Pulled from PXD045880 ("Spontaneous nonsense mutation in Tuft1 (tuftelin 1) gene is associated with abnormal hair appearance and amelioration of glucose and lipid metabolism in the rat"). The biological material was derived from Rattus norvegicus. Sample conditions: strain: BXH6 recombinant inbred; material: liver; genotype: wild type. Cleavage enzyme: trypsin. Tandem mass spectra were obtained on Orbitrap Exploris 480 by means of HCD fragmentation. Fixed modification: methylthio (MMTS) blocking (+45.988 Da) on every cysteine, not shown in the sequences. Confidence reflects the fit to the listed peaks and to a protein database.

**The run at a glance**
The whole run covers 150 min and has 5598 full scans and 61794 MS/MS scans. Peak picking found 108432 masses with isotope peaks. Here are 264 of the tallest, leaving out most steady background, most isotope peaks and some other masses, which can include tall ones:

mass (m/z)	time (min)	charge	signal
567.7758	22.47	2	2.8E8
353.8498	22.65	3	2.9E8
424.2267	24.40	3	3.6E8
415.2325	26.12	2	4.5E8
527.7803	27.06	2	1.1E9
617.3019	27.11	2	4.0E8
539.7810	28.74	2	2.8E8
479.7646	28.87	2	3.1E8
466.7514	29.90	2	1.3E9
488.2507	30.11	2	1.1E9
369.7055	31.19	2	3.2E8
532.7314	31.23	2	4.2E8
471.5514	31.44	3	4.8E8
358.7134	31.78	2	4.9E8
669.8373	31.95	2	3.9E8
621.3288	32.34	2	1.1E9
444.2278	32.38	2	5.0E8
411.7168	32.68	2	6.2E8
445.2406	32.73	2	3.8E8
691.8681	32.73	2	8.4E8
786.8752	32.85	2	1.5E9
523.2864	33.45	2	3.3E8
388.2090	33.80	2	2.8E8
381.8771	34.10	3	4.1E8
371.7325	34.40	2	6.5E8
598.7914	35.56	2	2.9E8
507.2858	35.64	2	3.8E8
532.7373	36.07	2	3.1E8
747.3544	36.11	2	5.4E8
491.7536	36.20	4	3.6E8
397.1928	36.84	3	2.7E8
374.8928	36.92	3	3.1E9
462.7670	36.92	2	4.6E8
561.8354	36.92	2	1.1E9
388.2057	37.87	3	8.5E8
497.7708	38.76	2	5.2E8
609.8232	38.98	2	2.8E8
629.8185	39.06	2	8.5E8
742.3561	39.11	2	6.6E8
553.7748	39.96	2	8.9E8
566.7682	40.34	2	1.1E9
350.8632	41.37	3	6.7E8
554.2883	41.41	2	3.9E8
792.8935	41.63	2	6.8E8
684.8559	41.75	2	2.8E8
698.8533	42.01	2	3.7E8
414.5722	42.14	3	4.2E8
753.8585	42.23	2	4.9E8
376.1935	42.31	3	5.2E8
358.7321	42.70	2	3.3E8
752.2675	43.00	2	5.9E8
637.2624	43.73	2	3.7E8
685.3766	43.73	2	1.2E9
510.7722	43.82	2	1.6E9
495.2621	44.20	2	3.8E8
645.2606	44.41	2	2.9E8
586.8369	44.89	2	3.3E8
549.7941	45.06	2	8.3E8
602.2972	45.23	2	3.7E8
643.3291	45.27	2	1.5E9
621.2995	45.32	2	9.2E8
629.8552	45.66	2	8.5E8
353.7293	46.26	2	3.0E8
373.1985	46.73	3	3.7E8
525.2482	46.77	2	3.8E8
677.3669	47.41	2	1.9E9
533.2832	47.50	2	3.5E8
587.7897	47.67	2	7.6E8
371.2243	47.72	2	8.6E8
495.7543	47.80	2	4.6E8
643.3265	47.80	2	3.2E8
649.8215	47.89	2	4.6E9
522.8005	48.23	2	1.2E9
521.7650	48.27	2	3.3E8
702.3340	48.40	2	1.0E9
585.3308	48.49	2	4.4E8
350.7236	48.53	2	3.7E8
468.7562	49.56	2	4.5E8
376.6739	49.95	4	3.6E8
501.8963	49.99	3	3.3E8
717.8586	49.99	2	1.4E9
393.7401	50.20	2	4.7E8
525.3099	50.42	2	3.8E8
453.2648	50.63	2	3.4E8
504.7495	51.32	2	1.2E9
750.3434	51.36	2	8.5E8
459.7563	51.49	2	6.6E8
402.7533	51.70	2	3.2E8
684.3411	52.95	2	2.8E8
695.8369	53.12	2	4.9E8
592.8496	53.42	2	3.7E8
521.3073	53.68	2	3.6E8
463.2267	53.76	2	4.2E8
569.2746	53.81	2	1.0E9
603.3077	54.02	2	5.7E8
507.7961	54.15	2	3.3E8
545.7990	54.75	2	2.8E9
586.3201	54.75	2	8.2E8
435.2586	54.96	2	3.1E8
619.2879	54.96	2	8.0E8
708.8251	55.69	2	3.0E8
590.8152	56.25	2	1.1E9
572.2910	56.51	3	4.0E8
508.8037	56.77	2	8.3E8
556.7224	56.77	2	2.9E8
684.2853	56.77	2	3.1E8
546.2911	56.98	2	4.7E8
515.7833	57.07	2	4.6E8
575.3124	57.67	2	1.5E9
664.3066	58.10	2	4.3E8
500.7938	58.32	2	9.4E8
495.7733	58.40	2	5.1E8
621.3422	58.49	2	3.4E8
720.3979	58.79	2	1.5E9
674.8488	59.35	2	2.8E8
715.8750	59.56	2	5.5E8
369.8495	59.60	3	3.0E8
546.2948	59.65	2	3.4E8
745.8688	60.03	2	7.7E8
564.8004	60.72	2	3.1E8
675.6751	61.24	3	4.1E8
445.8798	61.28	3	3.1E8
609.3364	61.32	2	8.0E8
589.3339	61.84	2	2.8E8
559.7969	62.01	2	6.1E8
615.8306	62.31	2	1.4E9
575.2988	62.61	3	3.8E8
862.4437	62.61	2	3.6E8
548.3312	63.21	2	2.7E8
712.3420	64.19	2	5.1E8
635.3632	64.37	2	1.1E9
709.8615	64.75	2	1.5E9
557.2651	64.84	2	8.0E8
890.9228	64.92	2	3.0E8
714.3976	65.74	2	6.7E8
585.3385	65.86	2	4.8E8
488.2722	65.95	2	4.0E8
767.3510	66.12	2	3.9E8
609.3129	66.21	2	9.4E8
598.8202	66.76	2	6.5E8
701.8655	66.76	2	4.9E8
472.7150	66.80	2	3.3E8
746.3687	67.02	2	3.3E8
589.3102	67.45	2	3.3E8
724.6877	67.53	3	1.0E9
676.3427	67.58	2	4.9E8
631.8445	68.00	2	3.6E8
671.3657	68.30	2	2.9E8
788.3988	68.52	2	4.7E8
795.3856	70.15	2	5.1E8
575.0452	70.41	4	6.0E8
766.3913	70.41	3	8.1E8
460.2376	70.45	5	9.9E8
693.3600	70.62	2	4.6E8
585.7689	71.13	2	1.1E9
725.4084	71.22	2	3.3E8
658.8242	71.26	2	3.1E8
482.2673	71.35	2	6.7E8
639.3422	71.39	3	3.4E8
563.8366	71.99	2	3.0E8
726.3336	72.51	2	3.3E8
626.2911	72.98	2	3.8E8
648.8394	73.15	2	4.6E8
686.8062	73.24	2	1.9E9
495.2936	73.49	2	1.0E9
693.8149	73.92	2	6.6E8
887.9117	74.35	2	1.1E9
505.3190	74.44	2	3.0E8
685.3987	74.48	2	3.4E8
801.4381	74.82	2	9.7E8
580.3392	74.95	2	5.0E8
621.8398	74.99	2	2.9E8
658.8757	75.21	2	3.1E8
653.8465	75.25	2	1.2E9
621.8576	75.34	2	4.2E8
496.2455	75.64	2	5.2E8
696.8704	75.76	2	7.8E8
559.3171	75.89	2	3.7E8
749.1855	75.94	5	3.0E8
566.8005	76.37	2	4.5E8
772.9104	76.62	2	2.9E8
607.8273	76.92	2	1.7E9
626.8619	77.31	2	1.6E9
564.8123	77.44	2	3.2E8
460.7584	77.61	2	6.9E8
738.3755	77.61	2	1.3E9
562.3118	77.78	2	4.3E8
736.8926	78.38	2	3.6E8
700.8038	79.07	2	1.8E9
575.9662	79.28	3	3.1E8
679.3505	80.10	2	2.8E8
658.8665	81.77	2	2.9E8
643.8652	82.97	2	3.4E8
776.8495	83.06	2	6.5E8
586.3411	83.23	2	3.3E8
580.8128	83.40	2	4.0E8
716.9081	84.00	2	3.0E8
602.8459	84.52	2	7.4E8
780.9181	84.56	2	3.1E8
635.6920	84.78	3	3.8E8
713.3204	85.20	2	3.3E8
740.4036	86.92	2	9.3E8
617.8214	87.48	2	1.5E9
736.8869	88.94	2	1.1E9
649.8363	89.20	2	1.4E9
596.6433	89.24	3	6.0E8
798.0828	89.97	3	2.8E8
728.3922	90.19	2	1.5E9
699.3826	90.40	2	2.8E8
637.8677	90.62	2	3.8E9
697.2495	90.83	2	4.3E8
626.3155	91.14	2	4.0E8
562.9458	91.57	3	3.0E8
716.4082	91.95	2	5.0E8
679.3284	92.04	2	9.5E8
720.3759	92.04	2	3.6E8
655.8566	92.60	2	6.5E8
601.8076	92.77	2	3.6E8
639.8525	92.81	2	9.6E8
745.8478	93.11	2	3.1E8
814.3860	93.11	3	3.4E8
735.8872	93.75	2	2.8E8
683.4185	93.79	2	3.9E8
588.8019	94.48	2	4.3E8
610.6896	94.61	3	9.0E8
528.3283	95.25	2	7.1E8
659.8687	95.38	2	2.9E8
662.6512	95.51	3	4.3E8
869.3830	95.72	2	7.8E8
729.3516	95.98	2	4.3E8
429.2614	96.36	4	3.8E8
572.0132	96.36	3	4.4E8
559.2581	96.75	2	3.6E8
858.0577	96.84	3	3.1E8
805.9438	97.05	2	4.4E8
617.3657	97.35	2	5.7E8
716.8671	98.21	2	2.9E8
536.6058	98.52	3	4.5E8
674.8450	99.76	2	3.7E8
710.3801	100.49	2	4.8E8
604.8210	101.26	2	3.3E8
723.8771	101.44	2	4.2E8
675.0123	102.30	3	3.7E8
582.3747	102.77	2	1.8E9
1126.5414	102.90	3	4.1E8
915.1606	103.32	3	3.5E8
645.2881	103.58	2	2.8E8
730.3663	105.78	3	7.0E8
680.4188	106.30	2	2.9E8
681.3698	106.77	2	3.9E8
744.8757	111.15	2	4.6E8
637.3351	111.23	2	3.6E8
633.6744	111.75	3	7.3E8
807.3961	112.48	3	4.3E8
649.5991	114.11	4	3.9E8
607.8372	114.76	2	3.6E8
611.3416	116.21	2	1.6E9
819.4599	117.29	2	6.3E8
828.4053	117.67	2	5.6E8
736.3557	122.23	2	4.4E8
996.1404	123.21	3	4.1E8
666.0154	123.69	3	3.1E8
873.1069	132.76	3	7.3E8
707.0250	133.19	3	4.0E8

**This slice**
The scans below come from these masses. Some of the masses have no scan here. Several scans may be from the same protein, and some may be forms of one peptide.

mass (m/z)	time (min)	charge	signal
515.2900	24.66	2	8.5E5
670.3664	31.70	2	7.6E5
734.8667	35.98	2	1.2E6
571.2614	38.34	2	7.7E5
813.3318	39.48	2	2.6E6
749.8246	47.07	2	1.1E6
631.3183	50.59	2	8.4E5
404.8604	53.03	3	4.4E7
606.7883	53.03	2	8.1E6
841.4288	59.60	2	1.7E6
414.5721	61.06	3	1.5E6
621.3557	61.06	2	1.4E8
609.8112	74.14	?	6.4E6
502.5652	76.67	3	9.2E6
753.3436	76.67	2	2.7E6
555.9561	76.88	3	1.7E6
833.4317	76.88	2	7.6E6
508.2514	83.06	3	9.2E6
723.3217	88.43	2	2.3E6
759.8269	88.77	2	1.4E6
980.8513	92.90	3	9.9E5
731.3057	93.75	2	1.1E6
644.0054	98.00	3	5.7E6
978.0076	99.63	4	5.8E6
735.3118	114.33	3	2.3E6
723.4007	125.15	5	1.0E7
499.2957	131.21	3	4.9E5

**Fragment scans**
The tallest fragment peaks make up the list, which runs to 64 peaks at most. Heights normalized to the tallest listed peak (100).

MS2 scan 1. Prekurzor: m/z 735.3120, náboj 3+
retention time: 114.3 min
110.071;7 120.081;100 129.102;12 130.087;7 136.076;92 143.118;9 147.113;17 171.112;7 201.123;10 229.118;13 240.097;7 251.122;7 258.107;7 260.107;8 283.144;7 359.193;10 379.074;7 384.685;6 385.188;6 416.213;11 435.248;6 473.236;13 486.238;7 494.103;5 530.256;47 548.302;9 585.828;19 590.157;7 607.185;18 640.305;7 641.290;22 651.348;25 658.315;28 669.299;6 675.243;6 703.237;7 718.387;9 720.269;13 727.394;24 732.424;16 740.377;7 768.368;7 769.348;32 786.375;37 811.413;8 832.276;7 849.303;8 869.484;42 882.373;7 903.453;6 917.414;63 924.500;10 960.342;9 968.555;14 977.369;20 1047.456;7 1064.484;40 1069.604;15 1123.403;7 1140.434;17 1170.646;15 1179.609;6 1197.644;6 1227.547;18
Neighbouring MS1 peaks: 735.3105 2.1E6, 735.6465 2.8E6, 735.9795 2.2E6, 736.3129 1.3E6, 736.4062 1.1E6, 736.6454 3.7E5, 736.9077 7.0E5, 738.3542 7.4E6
Interpreted peaks: Imm-F 120.081, y1-H2O 129.102, y1-NH3 130.087, Imm-Y 136.076, y1 147.113, a2 201.123, b2 229.118, internal EQ-H2O 240.097, internal EQ 258.107, internal MQ 260.107, y3 359.193, internal CDN 379.074, y8-H2O++ 384.685, y4 416.213, y5 473.236, internal DCDN 494.103, y6 530.256, b5-NH3 590.157, b5 607.185, y7-H2O 640.305, y7-NH3 641.290, y7 658.315, y12-H2O++ 669.299, b6-NH3 703.237, b6 720.269, y8-H2O 768.368, y8-NH3 769.348, y8 786.375, y9 917.414, b8-NH3 960.342, b8 977.369, y10-NH3 1047.456, y10 1064.484, b9-NH3 1123.403, b9 1140.434, y11 1227.547
Candidates, best first:
  IDCDNLEQYFMQQGGGPDK, 0.99
From: ATP-dependent RNA helicase DDX1 (Ddx1, Q641Y8)

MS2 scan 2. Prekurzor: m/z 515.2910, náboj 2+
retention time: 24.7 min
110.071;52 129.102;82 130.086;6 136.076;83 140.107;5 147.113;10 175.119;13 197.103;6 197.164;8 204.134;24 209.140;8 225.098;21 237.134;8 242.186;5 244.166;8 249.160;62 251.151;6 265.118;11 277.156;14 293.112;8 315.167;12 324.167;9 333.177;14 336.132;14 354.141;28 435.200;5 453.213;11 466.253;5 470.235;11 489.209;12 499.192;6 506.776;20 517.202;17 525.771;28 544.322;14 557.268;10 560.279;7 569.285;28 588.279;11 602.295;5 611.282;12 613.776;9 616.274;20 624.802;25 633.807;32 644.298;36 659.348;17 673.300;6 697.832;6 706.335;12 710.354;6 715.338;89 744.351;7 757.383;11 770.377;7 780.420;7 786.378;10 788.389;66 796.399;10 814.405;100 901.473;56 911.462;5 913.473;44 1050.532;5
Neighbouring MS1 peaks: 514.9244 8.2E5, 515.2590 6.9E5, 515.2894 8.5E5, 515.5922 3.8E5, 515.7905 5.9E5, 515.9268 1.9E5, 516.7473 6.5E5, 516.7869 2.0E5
Interpreted peaks: y1 175.119, b2 242.186, precursor-NH3++ 506.776, y4 544.322, y5 659.348, y6-H2O 770.377, y6 788.389, y7 901.473
Candidates, best first:
  KLEDQLQR, 0.99
From: Motile sperm domain-containing protein 2 (Mospd2, A0A0G2K8D1)
Looks chimeric with: IYESHVGISSHEGK, charge 3, m/z 514.92; its peaks: y1 147.113, y2 204.134, b2 277.156, y3 333.177, y4 470.235, y5 557.268, y6 644.298, y7 757.383, b7 786.378, y8 814.405, y9 913.473, y10 1050.532

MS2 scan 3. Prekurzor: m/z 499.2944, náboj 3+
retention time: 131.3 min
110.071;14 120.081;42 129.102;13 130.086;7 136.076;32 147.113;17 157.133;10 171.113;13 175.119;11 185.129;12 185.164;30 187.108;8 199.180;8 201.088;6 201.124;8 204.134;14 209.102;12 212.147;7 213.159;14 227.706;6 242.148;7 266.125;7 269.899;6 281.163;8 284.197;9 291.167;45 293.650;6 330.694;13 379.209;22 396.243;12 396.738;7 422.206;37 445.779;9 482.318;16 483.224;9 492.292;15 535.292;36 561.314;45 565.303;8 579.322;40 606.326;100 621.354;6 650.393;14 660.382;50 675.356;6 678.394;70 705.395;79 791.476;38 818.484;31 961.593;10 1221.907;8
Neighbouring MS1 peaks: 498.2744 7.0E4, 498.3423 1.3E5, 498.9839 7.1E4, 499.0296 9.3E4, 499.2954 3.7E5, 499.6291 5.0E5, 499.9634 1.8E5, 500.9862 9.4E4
Interpreted peaks: Imm-H 110.071, y1-H2O 129.102, y1-NH3 130.086, y1 147.113, internal AL-CO 157.133, internal GI 171.113, internal AL 185.129, internal VL-CO 185.164, y2-NH3 187.108, internal LS 201.124, y2 204.134, b2 209.102, internal VL 213.159, internal AGI 242.148, b3 266.125, b6-H2O++ 281.163, internal GIL 284.197, y3 291.167, b7-H2O++ 330.694, b4 379.209, b8++ 396.243, y4 422.206, b9++ 445.779, b5 492.292, y5 535.292, b6-H2O 561.314, b6 579.322, y6 606.326, b7-H2O 660.382, b7 678.394, y7 705.395, b8 791.476, y8 818.484, b10 961.593
Candidates, best first:
  HAGILSVLVALMSGK, 0.99
From: Copper-transporting ATPase 2 (Atp7b, Q64535)

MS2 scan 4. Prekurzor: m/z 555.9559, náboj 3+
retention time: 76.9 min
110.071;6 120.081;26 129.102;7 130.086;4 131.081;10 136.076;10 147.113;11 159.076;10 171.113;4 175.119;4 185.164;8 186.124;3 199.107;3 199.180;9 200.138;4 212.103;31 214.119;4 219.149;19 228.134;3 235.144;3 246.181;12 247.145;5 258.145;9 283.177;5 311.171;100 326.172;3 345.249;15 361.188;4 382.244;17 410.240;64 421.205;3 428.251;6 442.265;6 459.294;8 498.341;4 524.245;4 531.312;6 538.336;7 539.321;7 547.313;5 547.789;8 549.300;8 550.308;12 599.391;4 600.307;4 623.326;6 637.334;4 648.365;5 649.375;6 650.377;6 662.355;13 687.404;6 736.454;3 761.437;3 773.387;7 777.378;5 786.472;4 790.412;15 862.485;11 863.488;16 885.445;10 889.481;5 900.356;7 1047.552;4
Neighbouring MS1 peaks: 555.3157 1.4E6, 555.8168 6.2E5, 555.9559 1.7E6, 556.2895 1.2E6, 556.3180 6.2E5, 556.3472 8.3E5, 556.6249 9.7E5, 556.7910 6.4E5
Interpreted peaks: y1-H2O 129.102, y1-NH3 130.086, a2 131.081, Imm-Y 136.076, y1 147.113, b2 159.076, b3 258.145, b4 421.205, y5 531.312, y12++ 623.326, y6 662.355, y7-NH3 773.387, b8 777.378, y7 790.412, y8 889.481, y10 1047.552
Candidates, best first:
  SAVYPTSAVQMEAALK, 0.99
From: Mitochondrial peptide methionine sulfoxide reductase (Msra, Q923M1)

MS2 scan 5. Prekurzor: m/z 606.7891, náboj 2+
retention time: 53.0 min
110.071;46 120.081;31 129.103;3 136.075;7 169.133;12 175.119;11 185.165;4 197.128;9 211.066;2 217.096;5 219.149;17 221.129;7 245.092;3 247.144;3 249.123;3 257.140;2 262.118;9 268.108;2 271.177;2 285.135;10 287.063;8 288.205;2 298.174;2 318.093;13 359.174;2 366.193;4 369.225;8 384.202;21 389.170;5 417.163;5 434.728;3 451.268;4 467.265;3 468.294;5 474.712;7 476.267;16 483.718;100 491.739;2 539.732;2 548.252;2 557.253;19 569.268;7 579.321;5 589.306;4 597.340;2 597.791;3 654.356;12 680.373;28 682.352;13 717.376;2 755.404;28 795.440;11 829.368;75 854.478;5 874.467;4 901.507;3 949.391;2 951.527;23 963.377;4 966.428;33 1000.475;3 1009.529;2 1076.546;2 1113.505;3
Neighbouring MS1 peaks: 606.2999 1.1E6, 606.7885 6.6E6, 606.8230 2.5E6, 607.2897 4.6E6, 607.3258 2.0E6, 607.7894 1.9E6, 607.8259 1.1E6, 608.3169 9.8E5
Interpreted peaks: Imm-H 110.071, Imm-F 120.081, Imm-Y 136.075, y1 175.119, a2 219.149, b2 247.144, internal FH-CO 257.140, y2-NH3 271.177, internal FH 285.135, internal HC 287.063, y2 288.205, b3-H2O 366.193, b3 384.202, y3 451.268, y7-H2O++ 474.712, y7++ 483.718, y8-H2O++ 548.252, y8++ 557.253, y4 579.321, y5 680.373, y6 829.368, y7 966.428, y8 1113.505
Candidates, best first:
  VFHCTQYIR, 0.99
From: Phenylalanine-4-hydroxylase (Pah, P04176)
Looks chimeric with: FNPVTGEVPPR, charge 2, m/z 606.82; its peaks: b2 262.118, b3 359.174, y3 369.225, y4 468.294, y5 597.340, y6 654.356, y7 755.404, y8 854.478, y9 951.527

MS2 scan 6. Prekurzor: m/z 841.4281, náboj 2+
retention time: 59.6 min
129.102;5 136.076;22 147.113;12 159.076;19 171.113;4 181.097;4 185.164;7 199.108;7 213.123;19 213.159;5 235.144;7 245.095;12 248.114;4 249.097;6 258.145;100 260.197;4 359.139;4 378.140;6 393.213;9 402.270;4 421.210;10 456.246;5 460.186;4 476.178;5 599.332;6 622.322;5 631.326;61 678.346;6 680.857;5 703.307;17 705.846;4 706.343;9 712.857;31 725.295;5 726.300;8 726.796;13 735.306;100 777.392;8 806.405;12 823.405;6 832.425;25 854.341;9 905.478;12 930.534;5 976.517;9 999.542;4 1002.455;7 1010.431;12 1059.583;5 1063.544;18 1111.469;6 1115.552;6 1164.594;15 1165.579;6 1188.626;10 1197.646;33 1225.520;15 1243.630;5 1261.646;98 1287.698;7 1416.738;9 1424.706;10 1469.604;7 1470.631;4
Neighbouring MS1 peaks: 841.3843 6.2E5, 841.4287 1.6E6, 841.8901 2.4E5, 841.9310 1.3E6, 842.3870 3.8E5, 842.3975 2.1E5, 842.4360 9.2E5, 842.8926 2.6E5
Compared with scan 4, the neutral mass is about 16.00 Da heavier. The peaks in common include that scan's b2, b3, b4 and y1. Shifted by that mass, divided by the ion's charge: scan 4's y6 to 678.346, y7 to 806.405, y8 to 905.478, y10 to 1063.544, y12++ to 631.326.
Interpreted peaks: y1-H2O 129.102, Imm-Y 136.076, y1 147.113, b2 159.076, internal AV 171.113, internal PT-H2O 181.097, internal PT 199.108, b3 258.145, y2 260.197, a4 393.213, y4 402.270, b4 421.210, internal PTSAV 456.246, internal QM[+15.9949]EA 476.178, y12-H2O++ 622.322, y12++ 631.326, y6 678.346, y13-CH4SO++ 680.857, b7 706.343, y13++ 712.857, y7 806.405, precursor-H2O++ 832.425, y8 905.478, y9 976.517, y10-CH4SO 999.542, y10 1063.544, y11 1164.594, y12-CH4SO 1197.646, y12-H2O 1243.630, y12 1261.646, y13 1424.706
Candidates, best first:
  SAVYPTSAVQM[+15.9949]EAALK, 0.99
From: Mitochondrial peptide methionine sulfoxide reductase (Msra, Q923M1)
Looks chimeric with: VLPM[+15.9949]NTGVEAGETACK, charge 2, m/z 841.39; its peaks: b2 213.159, y7 725.295, y8 854.341, y10 1010.431, y11 1111.469, y12 1225.520, y14 1469.604

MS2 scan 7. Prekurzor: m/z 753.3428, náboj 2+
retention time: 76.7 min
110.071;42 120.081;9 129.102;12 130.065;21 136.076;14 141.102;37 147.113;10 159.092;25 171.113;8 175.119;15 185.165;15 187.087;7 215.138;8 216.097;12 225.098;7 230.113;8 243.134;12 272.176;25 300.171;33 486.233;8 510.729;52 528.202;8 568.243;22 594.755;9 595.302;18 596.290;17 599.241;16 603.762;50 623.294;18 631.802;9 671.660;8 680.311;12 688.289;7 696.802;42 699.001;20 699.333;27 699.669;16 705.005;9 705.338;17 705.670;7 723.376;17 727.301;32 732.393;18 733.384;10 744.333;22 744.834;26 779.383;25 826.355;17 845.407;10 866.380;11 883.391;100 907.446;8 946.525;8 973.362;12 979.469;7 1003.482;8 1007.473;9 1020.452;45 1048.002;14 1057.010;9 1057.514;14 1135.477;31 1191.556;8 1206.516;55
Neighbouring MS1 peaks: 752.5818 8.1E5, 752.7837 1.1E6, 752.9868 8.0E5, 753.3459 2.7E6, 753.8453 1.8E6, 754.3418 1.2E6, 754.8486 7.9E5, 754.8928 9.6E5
Interpreted peaks: Imm-H 110.071, Imm-F 120.081, Imm-W 159.092, y1 175.119, a2 272.176, b2 300.171, b4 486.233, y9++ 510.729, y4 528.202, y10++ 568.243, y11-H2O++ 594.755, a5 595.302, y5 599.241, y11++ 603.762, b5 623.294, b6 680.311, y12-NH3++ 688.289, y12++ 696.802, y6 727.301, precursor-H2O++ 744.333, precursor-NH3++ 744.834, b7 779.383, y8 883.391, b8 907.446, y9 1020.452, y10 1135.477, y11 1206.516
Candidates, best first:
  LWADHGVQACFGR, 0.99
From: Guanine nucleotide-binding protein G(i) subunit alpha-2 (Gnai2, P04897)

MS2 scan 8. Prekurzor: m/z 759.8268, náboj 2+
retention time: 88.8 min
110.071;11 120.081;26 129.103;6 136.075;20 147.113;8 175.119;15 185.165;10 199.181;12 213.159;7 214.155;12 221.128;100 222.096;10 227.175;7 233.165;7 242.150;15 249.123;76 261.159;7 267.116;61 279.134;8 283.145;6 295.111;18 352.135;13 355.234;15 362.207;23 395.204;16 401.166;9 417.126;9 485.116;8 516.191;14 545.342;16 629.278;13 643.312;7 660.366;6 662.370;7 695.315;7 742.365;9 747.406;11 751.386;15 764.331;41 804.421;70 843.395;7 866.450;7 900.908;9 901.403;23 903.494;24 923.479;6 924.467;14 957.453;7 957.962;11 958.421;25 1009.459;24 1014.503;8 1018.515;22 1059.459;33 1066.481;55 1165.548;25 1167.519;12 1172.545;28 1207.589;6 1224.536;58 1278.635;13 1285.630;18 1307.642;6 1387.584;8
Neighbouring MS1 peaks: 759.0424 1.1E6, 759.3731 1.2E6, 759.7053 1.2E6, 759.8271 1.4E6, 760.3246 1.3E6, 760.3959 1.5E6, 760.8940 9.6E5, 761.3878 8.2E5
Interpreted peaks: Imm-Y 136.075, y1 175.119, a2 267.116, b2 295.111, b3 352.135, internal YGCD 485.116, y5 545.342, y6 660.366, y7 747.406, y8 804.421, y9 903.494, y10 1018.515, y11 1167.519, y12 1224.536, y13 1387.584
Candidates, best first:
  MYGCDVGSDGSLLR, 0.99
From: Class I histocompatibility antigen, Non-RT1.A alpha-1 chain (RT1-Aw2, P15978) (or a close relative)

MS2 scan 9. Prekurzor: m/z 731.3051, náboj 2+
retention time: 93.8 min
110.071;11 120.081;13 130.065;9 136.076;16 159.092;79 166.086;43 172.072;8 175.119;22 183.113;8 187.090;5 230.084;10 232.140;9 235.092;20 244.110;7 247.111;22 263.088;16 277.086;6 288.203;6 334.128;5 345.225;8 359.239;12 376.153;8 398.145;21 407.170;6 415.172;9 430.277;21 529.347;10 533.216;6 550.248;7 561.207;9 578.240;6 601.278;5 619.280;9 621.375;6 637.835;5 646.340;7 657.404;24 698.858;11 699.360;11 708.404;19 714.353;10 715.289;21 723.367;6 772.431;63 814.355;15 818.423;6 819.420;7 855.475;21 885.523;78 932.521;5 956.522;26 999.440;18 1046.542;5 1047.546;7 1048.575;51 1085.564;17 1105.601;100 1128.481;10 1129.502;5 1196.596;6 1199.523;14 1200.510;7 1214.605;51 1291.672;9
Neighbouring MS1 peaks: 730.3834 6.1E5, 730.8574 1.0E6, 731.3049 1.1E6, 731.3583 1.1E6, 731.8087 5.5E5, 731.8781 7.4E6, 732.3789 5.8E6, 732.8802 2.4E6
Interpreted peaks: Imm-Y 136.076, y1 175.119, a2 235.092, b2 263.088, b3 334.128, y5 715.289, y6 814.355, y8 999.440, y9 1128.481, y10 1199.523
Candidates, best first:
  CLAENAVYLCDR, 0.90
From: ubiquitinyl hydrolase 1 (Usp9x, A0A0G2K2C7)
Looks chimeric with: GNWGYLDQVAALR, charge 2, m/z 731.88; its peaks: b2 172.072, y2 288.203, y3 359.239, b4 415.172, y4 430.277, y5 529.347, b5 578.240, y6 657.404, y7 772.431, y9 1048.575, y10 1105.601, y11 1291.672

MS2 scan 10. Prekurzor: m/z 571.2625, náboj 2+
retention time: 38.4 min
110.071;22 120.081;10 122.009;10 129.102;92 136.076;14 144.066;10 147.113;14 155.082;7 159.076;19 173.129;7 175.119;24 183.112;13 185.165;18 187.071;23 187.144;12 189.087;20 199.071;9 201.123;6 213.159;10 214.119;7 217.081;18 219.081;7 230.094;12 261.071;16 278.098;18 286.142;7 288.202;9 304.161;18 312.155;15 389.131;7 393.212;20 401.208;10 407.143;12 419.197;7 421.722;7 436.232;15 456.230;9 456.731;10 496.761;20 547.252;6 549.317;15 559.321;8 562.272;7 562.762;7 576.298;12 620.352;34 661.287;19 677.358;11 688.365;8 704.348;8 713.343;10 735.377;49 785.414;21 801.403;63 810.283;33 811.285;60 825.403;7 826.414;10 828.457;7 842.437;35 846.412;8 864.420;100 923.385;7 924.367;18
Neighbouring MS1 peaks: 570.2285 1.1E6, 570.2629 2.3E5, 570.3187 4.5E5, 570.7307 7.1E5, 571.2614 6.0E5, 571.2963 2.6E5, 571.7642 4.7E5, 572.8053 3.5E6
Interpreted peaks: Imm-F 120.081, a1 122.009, y1 175.119, b2-NH3 261.071, b2 278.098, b3-H2O 389.131, b3 407.143, y3 436.232, y8++ 496.761, y4 549.317, y5 620.352, y6 735.377, y7-H2O 846.412, y7 864.420
Candidates, best first:
  CKEDAIFNR, 0.99
From: Sulfotransferase 1E1 (Sult1e1, P52844)

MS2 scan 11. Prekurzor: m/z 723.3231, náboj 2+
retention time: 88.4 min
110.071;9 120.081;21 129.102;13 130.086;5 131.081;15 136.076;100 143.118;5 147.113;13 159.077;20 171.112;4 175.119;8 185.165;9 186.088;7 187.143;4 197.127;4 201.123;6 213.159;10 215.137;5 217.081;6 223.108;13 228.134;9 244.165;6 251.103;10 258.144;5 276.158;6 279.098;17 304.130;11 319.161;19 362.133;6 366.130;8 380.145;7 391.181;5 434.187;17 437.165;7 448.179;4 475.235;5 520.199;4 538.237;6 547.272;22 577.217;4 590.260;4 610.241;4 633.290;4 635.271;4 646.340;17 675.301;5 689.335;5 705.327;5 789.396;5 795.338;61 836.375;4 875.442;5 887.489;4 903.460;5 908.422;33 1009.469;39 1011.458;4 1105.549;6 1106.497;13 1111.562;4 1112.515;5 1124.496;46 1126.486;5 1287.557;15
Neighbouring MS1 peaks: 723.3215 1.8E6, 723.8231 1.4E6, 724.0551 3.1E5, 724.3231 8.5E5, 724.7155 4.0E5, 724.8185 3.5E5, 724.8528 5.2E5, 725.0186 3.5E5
Interpreted peaks: y1-H2O 129.102, y1-NH3 130.086, a2 131.081, Imm-Y 136.076, y1 147.113, b2 159.077, internal VL-CO 185.165, internal TL-CO 187.143, internal TL-H2O 197.127, internal VL 213.159, internal TL 215.137, internal DT 217.081, internal SY-CO 223.108, internal SY 251.103, internal YD 279.098, b3-H2O 304.130, y3 319.161, internal YDT-H2O 362.133, internal SYD 366.130, internal YDT 380.145, y4 434.187, b4 437.165, b5-H2O 520.199, y5 547.272, b6-H2O 633.290, y6 646.340, y7 795.338, y8 908.422, y9 1009.469, y10 1124.496, y11 1287.557
Candidates, best first:
  ASYDTLCVLDGDK, 0.99
From: ubiquitinyl hydrolase 1 (Usp9x, A0A0G2K2C7)

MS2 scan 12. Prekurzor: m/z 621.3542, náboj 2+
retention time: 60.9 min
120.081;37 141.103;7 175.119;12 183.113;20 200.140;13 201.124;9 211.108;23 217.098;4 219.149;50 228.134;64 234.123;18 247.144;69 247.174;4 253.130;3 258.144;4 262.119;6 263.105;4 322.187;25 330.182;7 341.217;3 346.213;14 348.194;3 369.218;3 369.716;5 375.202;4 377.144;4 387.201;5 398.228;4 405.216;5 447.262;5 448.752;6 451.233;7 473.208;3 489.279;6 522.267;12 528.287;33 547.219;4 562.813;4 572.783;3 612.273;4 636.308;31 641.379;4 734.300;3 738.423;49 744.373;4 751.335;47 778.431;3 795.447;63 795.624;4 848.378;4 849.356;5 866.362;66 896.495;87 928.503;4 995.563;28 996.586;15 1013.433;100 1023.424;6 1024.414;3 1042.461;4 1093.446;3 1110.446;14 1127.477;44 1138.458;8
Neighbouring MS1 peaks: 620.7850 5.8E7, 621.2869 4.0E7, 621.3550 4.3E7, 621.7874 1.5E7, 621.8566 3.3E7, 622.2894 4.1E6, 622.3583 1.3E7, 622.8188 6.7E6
Interpreted peaks: Imm-F 120.081, y1 175.119, internal VT-H2O 183.113, internal VT 201.124, a2 219.149, b2 247.144, internal VTG 258.144, internal FVT-H2O 330.182, b3 346.213, internal FVT 348.194, y7++ 369.716, y8++ 398.228, internal FVTG 405.216, b4 447.262, y9++ 448.752, y10-H2O++ 489.279, y5 528.287, y11-H2O++ 562.813, y6 641.379, y7 738.423, y8-NH3 778.431, y8 795.447, y9 896.495, y10 995.563
Candidates, best first:
  VFVTGPLPAQGR, 0.99
From: RCG54768, isoform CRA_b (rCG_54768, A6IJ79)

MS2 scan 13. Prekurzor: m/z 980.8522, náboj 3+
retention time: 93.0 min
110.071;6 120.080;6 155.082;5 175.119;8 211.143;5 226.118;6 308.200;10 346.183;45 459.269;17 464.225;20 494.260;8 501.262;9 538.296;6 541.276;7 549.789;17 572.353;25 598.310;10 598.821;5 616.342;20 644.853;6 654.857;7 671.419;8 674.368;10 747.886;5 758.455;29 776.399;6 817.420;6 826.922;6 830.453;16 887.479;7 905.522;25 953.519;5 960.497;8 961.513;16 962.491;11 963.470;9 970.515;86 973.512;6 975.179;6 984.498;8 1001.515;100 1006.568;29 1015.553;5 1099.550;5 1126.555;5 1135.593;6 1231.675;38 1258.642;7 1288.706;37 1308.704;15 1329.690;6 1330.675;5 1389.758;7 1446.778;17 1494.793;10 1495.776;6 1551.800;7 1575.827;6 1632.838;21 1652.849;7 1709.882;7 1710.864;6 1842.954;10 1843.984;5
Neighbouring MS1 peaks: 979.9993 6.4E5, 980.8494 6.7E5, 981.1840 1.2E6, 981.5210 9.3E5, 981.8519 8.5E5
Interpreted peaks: Imm-H 110.071, Imm-F 120.080, b2 155.082, y1 175.119, internal PI 211.143, internal PQ 226.118, internal PPI 308.200, y3 346.183, y4 459.269, b5 464.225, internal PPIGE 494.260, b11++ 501.262, internal PIGVGN 538.296, b12-NH3++ 541.276, b12++ 549.789, y5 572.353, b13++ 598.310, y11++ 616.342, y12++ 644.853, b14++ 654.857, y6 671.419, b7 674.368, b16++ 747.886, y7 758.455, b17++ 776.399, b18++ 826.922, b9 830.453, b10 887.479, y8 905.522, y19-H2O++ 961.513, y19++ 970.515, precursor-NH3+++ 975.179, b11-NH3 984.498, b11 1001.515, y9 1006.568, b24-H2O++ 1126.555, y11 1231.675, y12 1288.706, b14 1308.704, y13 1389.758, y14 1446.778, b16 1494.793, b17 1551.800, y15 1575.827, y16 1632.838, b18 1652.849, b19 1709.882, y18 1842.954
Candidates, best first:
  GPTAHPIGVGNPPIGEGTGPQTFSVLIGNR, 0.99
From: Copper-transporting ATPase 2 (Atp7b, Q64535)

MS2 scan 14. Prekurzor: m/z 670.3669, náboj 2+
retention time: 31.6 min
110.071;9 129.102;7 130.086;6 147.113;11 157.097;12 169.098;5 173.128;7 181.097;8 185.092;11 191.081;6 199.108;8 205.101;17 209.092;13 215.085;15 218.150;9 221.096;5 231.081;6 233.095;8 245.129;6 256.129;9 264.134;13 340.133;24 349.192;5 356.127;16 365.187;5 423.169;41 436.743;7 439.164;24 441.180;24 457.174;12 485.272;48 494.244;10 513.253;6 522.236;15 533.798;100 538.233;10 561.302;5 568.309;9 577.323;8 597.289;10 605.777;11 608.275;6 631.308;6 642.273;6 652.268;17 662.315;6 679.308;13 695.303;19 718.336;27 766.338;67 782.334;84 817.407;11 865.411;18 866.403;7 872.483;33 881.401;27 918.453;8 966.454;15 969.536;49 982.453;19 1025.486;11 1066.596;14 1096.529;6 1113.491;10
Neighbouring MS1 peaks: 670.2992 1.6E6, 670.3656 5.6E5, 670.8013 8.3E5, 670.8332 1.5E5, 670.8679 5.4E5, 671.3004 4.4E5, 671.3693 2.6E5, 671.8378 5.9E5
Interpreted peaks: y1-H2O 129.102, y1-NH3 130.086, y1 147.113, b2-H2O 169.098, b3-H2O 256.129, y8++ 436.743, y9++ 485.272, y10++ 533.798, y5 561.302, y11-H2O++ 568.309, y8 872.483, y9 969.536, y10 1066.596
Candidates, best first:
  VSSPPPTITQQGK, 0.99
From: Tensin 1 (Tns1, A0A8I6A656)
Looks chimeric with: EPM[+15.9949]TVSSDQMAK, charge 2, m/z 670.30; its peaks: y2 218.150, y3 349.192, y6 679.308, y7 766.338, y8 865.411, y9 966.454, y10 1113.491

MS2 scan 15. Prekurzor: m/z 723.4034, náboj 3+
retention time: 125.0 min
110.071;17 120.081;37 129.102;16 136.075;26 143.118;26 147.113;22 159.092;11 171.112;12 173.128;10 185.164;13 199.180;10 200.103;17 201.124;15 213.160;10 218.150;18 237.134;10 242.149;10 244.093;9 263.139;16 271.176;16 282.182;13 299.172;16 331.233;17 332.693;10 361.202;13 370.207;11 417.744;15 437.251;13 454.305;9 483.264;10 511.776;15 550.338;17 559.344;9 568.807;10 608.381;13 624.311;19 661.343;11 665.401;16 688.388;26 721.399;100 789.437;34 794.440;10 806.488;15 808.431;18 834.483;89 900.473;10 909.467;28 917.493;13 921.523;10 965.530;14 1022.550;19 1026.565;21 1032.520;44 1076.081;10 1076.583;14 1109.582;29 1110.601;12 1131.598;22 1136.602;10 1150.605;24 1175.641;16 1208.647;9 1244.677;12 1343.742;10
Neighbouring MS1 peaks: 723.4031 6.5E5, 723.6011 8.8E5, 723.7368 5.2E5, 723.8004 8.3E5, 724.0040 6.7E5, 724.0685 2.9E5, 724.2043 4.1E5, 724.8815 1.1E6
Interpreted peaks: Imm-F 120.081, y1-H2O 129.102, y1 147.113, a2 173.128, b2 201.124, b3-H2O 282.182, y4 454.305, y10++ 511.776, y6 608.381, y7 665.401, y8 794.440, y9 909.467, y10 1022.550, y11 1109.582, y12 1208.647
Candidates, best first:
  LSVPATFMLVSLDEGPGPPIK, 0.90
From: ubiquitinyl hydrolase 1 (Usp9x, A0A0G2K2C7)

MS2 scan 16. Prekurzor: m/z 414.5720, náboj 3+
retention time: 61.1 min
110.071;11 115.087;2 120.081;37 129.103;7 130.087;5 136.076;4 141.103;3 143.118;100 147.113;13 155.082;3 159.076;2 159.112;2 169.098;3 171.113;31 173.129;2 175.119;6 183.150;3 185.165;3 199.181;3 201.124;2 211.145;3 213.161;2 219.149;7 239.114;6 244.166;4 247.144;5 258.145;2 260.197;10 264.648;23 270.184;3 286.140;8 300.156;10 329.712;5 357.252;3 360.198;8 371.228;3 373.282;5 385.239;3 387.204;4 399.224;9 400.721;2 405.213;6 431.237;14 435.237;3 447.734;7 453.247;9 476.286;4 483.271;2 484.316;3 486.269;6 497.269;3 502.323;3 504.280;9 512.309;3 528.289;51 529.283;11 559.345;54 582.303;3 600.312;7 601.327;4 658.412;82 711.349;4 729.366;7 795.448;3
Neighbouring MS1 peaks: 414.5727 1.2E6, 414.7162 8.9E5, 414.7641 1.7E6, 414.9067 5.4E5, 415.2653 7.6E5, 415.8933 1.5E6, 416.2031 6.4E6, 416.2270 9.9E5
Same neutral mass as scan 12, in a different charge state and at about the same time. Recurring here: that scan's b2, y1, y5 and y8.
Interpreted peaks: Imm-F 120.081, y1 175.119, a2 219.149, b2 247.144, internal VTG 258.145, y5++ 264.648, y3 360.198, internal FVTG 405.213, y4 431.237, a5 476.286, b5-H2O 486.269, b5 504.280, y5 528.289, b6 601.327, y8 795.448
Candidates, best first:
  VFVTGPLPAQGR, 0.99
From: RCG54768, isoform CRA_b (rCG_54768, A6IJ79)

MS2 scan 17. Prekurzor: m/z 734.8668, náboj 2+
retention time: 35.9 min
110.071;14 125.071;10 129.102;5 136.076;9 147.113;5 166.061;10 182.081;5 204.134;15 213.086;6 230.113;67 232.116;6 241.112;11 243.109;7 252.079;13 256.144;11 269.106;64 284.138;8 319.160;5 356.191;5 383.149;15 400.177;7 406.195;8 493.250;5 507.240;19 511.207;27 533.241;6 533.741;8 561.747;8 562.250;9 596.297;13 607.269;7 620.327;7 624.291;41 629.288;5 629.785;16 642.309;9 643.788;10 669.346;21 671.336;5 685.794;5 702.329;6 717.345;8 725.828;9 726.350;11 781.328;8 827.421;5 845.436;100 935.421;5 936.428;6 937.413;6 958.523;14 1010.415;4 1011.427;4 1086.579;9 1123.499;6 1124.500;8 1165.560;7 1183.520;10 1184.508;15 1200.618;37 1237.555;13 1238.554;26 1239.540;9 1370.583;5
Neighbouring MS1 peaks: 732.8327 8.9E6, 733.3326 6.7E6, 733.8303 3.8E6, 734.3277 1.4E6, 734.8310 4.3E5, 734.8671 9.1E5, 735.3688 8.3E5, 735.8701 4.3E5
Interpreted peaks: Imm-H 110.071, y1-H2O 129.102, y1 147.113, y2 204.134, a2 241.112, internal NQ 243.109, b2 269.106, y3 319.160, internal NQI 356.191, b3 383.149, y4 406.195, internal HNQI 493.250, y5 507.240, b4 511.207, a5 596.297, b5-NH3 607.269, y6 620.327, b5 624.291, internal PQITSD 642.309, y12++ 669.346, precursor-NH3++ 726.350, y8-H2O 827.421, y8 845.436, y9 958.523, y10 1086.579, y11 1200.618
Candidates, best first:
  MHNQIPQITSDGK, 0.99
From: ATP-dependent RNA helicase DDX1 (Ddx1, Q641Y8)

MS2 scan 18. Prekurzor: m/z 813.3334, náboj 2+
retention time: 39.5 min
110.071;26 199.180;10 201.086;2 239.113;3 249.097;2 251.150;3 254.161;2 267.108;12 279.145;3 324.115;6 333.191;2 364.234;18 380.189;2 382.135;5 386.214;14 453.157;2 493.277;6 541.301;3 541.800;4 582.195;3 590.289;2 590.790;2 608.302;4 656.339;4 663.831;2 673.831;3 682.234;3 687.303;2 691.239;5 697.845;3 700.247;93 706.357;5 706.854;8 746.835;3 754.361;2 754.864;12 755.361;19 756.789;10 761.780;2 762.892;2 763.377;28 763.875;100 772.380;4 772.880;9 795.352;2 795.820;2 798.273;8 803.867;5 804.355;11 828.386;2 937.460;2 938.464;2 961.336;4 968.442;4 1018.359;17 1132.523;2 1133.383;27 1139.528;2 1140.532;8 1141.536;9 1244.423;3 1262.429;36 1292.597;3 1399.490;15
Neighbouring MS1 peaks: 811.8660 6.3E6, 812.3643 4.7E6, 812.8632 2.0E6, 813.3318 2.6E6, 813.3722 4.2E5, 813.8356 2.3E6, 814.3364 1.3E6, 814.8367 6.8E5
Interpreted peaks: Imm-H 110.071, a2 199.180, internal HE-CO 239.113, internal HE-H2O 249.097, internal IH 251.150, internal HE 267.108, y2 324.115, b3 364.234, internal HED 382.135, y3 453.157, b4 493.277, y4 582.195, b5-H2O 590.289, b5 608.302, y11-H2O++ 691.239, y11++ 700.247, y12++ 756.789, y6 798.273, b7 828.386, y7 961.336, y8 1018.359, y9 1133.383, y10-H2O 1244.423, y10 1262.429, y11 1399.490
Candidates, best first:
  IIHEDGYSEEECR, 0.99
From: Guanine nucleotide-binding protein G(i) subunit alpha-2 (Gnai2, P04897)

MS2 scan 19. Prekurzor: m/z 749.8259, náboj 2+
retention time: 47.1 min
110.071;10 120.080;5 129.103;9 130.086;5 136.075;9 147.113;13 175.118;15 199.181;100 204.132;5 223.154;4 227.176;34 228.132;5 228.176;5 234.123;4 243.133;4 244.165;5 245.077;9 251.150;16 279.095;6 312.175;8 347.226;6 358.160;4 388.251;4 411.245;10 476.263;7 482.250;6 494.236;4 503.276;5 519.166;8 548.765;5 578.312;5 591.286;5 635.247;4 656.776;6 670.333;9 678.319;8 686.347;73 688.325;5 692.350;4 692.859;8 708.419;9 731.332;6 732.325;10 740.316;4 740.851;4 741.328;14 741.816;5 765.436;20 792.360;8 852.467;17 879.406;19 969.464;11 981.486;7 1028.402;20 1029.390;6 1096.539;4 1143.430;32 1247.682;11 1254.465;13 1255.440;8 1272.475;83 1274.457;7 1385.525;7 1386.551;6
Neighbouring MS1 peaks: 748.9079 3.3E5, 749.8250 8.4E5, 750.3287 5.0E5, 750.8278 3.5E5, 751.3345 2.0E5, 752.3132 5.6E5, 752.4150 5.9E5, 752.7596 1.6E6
Interpreted peaks: y1-H2O 129.103, y1-NH3 130.086, y1 147.113, a2 199.181, b2 227.176, b2 M+1 228.176, internal IE 243.133, internal ED 245.077, y3 347.226, internal IED 358.160, y8 879.406, y9 1028.402, y10 1143.430, y11-H2O 1254.465, y11-NH3 1255.440, y11 1272.475
Candidates, best first:
  IIEDCSNSDETVK, 0.99
From: ubiquitinyl hydrolase 1 (Usp9x, A0A0G2K2C7)

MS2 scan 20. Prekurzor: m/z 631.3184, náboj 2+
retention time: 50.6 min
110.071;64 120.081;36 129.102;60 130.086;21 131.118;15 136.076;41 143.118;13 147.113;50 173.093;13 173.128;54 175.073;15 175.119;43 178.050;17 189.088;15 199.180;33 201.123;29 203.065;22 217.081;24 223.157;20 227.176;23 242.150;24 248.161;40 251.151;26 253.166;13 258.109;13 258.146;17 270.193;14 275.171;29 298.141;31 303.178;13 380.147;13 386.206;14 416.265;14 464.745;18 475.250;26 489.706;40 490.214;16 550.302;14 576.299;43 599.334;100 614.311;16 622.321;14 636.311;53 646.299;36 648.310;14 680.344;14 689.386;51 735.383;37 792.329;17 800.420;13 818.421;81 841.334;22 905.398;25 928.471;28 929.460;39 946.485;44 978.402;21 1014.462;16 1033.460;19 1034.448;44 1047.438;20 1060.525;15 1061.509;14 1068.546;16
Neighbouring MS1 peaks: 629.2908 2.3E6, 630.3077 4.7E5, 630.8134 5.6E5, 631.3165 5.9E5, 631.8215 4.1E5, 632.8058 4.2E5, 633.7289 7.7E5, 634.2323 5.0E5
Interpreted peaks: y1-H2O 129.102, y1-NH3 130.086, y1 147.113, a2 175.073, b2 203.065, y2-NH3 258.146, y2 275.171, b3-H2O 298.141, y3-H2O 386.206, y8-H2O++ 464.745, y4 475.250, y5 576.299, y6 689.386, y7-H2O 800.420, y7 818.421, y8-H2O 928.471, y8-NH3 929.460, y8 946.485
Candidates, best first:
  DSLQELTAEQK, 0.99
From: Nuclear pore complex protein Nup88 (Nup88, O08658)

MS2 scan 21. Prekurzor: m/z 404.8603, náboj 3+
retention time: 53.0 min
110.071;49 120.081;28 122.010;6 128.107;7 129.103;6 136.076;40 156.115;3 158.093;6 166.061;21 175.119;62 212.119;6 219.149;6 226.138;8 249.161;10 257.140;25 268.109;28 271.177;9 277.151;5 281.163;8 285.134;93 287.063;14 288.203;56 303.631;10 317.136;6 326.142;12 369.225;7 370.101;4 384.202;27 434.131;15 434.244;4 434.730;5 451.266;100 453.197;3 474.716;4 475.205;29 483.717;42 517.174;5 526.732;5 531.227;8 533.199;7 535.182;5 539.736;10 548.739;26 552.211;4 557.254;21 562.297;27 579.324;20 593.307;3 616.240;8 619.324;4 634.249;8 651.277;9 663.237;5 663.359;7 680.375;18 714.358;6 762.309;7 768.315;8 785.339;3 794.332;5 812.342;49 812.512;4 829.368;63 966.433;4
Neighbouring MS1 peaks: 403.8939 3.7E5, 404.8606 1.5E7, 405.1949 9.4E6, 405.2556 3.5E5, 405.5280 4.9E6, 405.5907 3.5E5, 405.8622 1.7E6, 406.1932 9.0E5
Same neutral mass as scan 5, in a different charge state and at about the same time. The peaks in common include scan 5's y2, y3, y4, y5, y6, y7, y7++ and y8++.
Interpreted peaks: Imm-H 110.071, Imm-F 120.081, Imm-Y 136.076, y1-NH3 158.093, y1 175.119, a2 219.149, y3++ 226.138, internal FH-CO 257.140, y2-NH3 271.177, internal FH 285.134, internal HC 287.063, y2 288.203, b3 384.202, internal FHC 434.131, y3-NH3 434.244, y3 451.266, y7-H2O++ 474.716, y7-NH3++ 475.205, y7++ 483.717, b4 533.199, internal FHCT 535.182, y8-NH3++ 548.739, y8++ 557.254, y4-NH3 562.297, y4 579.324, b5-H2O 616.240, b5 634.249, y5 680.375, b6 762.309, y6-NH3 812.342, y6 829.368, y7 966.433
Candidates, best first:
  VFHCTQYIR, 0.99
From: Phenylalanine-4-hydroxylase (Pah, P04176)

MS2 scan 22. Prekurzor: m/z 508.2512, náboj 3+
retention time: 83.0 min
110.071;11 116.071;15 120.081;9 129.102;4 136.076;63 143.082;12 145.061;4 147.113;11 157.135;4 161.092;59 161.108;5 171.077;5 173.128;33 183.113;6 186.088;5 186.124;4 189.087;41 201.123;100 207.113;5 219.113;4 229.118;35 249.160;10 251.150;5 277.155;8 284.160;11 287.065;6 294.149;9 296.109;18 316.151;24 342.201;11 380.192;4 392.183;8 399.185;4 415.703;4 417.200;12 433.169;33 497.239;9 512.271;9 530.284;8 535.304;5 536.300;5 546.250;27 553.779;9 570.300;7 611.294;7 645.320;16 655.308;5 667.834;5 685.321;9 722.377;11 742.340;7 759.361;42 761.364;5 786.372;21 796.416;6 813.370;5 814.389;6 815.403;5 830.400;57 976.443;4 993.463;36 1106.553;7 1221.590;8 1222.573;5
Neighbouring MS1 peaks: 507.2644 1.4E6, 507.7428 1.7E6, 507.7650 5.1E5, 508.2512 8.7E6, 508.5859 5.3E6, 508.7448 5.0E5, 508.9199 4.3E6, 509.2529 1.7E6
Interpreted peaks: Imm-H 110.071, y1-H2O 129.102, Imm-Y 136.076, y1 147.113, a2 161.092, b2-H2O 171.077, internal SL-CO 173.128, internal SL-H2O 183.113, internal AN 186.088, b2 189.087, internal SL 201.123, internal LD 229.118, internal LY-CO 249.160, internal IH 251.150, internal LY 277.155, b3-H2O 284.160, internal HC 287.065, y2 296.109, internal SLD 316.151, internal LDL 342.201, y6++ 380.192, internal DLY 392.183, b4-H2O 399.185, y7++ 415.703, b4 417.200, y3 433.169, y8++ 497.239, b5-H2O 512.271, b5 530.284, y4 546.250, y9++ 553.779, y10++ 611.294, y5 645.320, y11++ 667.834, y6-NH3 742.340, y6 759.361, y7-NH3 813.370, y7 830.400, y8-NH3 976.443, y8 993.463, y9 1106.553, y10 1221.590
Candidates, best first:
  TSLDLYANVIHCK, 0.99
From: Isocitrate dehydrogenase [NAD] subunit, mitochondrial (Idh3g, A0A8I6AU67)

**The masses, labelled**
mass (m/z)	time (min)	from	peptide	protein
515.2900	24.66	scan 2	KLEDQLQR	Mospd2
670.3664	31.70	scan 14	VSSPPPTITQQGK	Tns1
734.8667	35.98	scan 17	MHNQIPQITSDGK	Ddx1
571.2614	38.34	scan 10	CKEDAIFNR	Sult1e1
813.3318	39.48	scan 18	IIHEDGYSEEECR	Gnai2
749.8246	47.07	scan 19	IIEDCSNSDETVK	Usp9x
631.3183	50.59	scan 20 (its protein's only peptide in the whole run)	DSLQELTAEQK	Nup88 (rests on one peptide)
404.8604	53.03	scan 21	VFHCTQYIR	Pah
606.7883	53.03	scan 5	VFHCTQYIR	Pah
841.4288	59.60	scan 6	SAVYPTSAVQM[+15.9949]EAALK	Msra
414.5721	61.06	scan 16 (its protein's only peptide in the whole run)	VFVTGPLPAQGR	RCG54768, isoform CRA_b (A6IJ79) (rests on one peptide)
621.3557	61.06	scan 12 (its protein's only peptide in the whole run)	VFVTGPLPAQGR	RCG54768, isoform CRA_b (A6IJ79) (rests on one peptide)
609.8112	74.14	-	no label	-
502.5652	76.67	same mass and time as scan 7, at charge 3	LWADHGVQACFGR	Gnai2
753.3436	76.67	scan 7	LWADHGVQACFGR	Gnai2
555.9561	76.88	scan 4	SAVYPTSAVQMEAALK	Msra
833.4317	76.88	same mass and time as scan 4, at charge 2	SAVYPTSAVQMEAALK	Msra
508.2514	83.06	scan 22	TSLDLYANVIHCK	Idh3g
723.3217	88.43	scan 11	ASYDTLCVLDGDK	Usp9x
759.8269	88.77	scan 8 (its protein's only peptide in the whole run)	MYGCDVGSDGSLLR	RT1-Aw2 (or a close relative) (rests on one peptide)
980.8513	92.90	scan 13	GPTAHPIGVGNPPIGEGTGPQTFSVLIGNR	Atp7b
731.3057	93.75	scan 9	CLAENAVYLCDR	Usp9x
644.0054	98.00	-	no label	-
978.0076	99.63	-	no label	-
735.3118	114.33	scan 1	IDCDNLEQYFMQQGGGPDK	Ddx1
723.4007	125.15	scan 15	LSVPATFMLVSLDEGPGPPIK	Usp9x
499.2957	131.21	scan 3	HAGILSVLVALMSGK	Atp7b

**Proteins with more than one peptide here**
- Scans 1 and 17: 2 peptides of ATP-dependent RNA helicase DDX1 (Ddx1, Q641Y8). These scans cover residues 387-399 and 517-535 of its 740 residues.
- Scans 3 and 13: 2 peptides of Copper-transporting ATPase 2 (Atp7b, Q64535). These scans cover residues 506-520 and 1110-1139 of its 1451 residues.
- Scans 7 and 18: 2 peptides of Guanine nucleotide-binding protein G(i) subunit alpha-2 (Gnai2, P04897). These scans cover residues 55-67 and 131-143 of its 355 residues.
- Scans 9, 11, 15 and 19: 4 peptides of ubiquitinyl hydrolase 1 (Usp9x, A0A0G2K2C7). These scans cover residues 688-699, 830-842, 2204-2224 and 2294-2306 of its 2559 residues.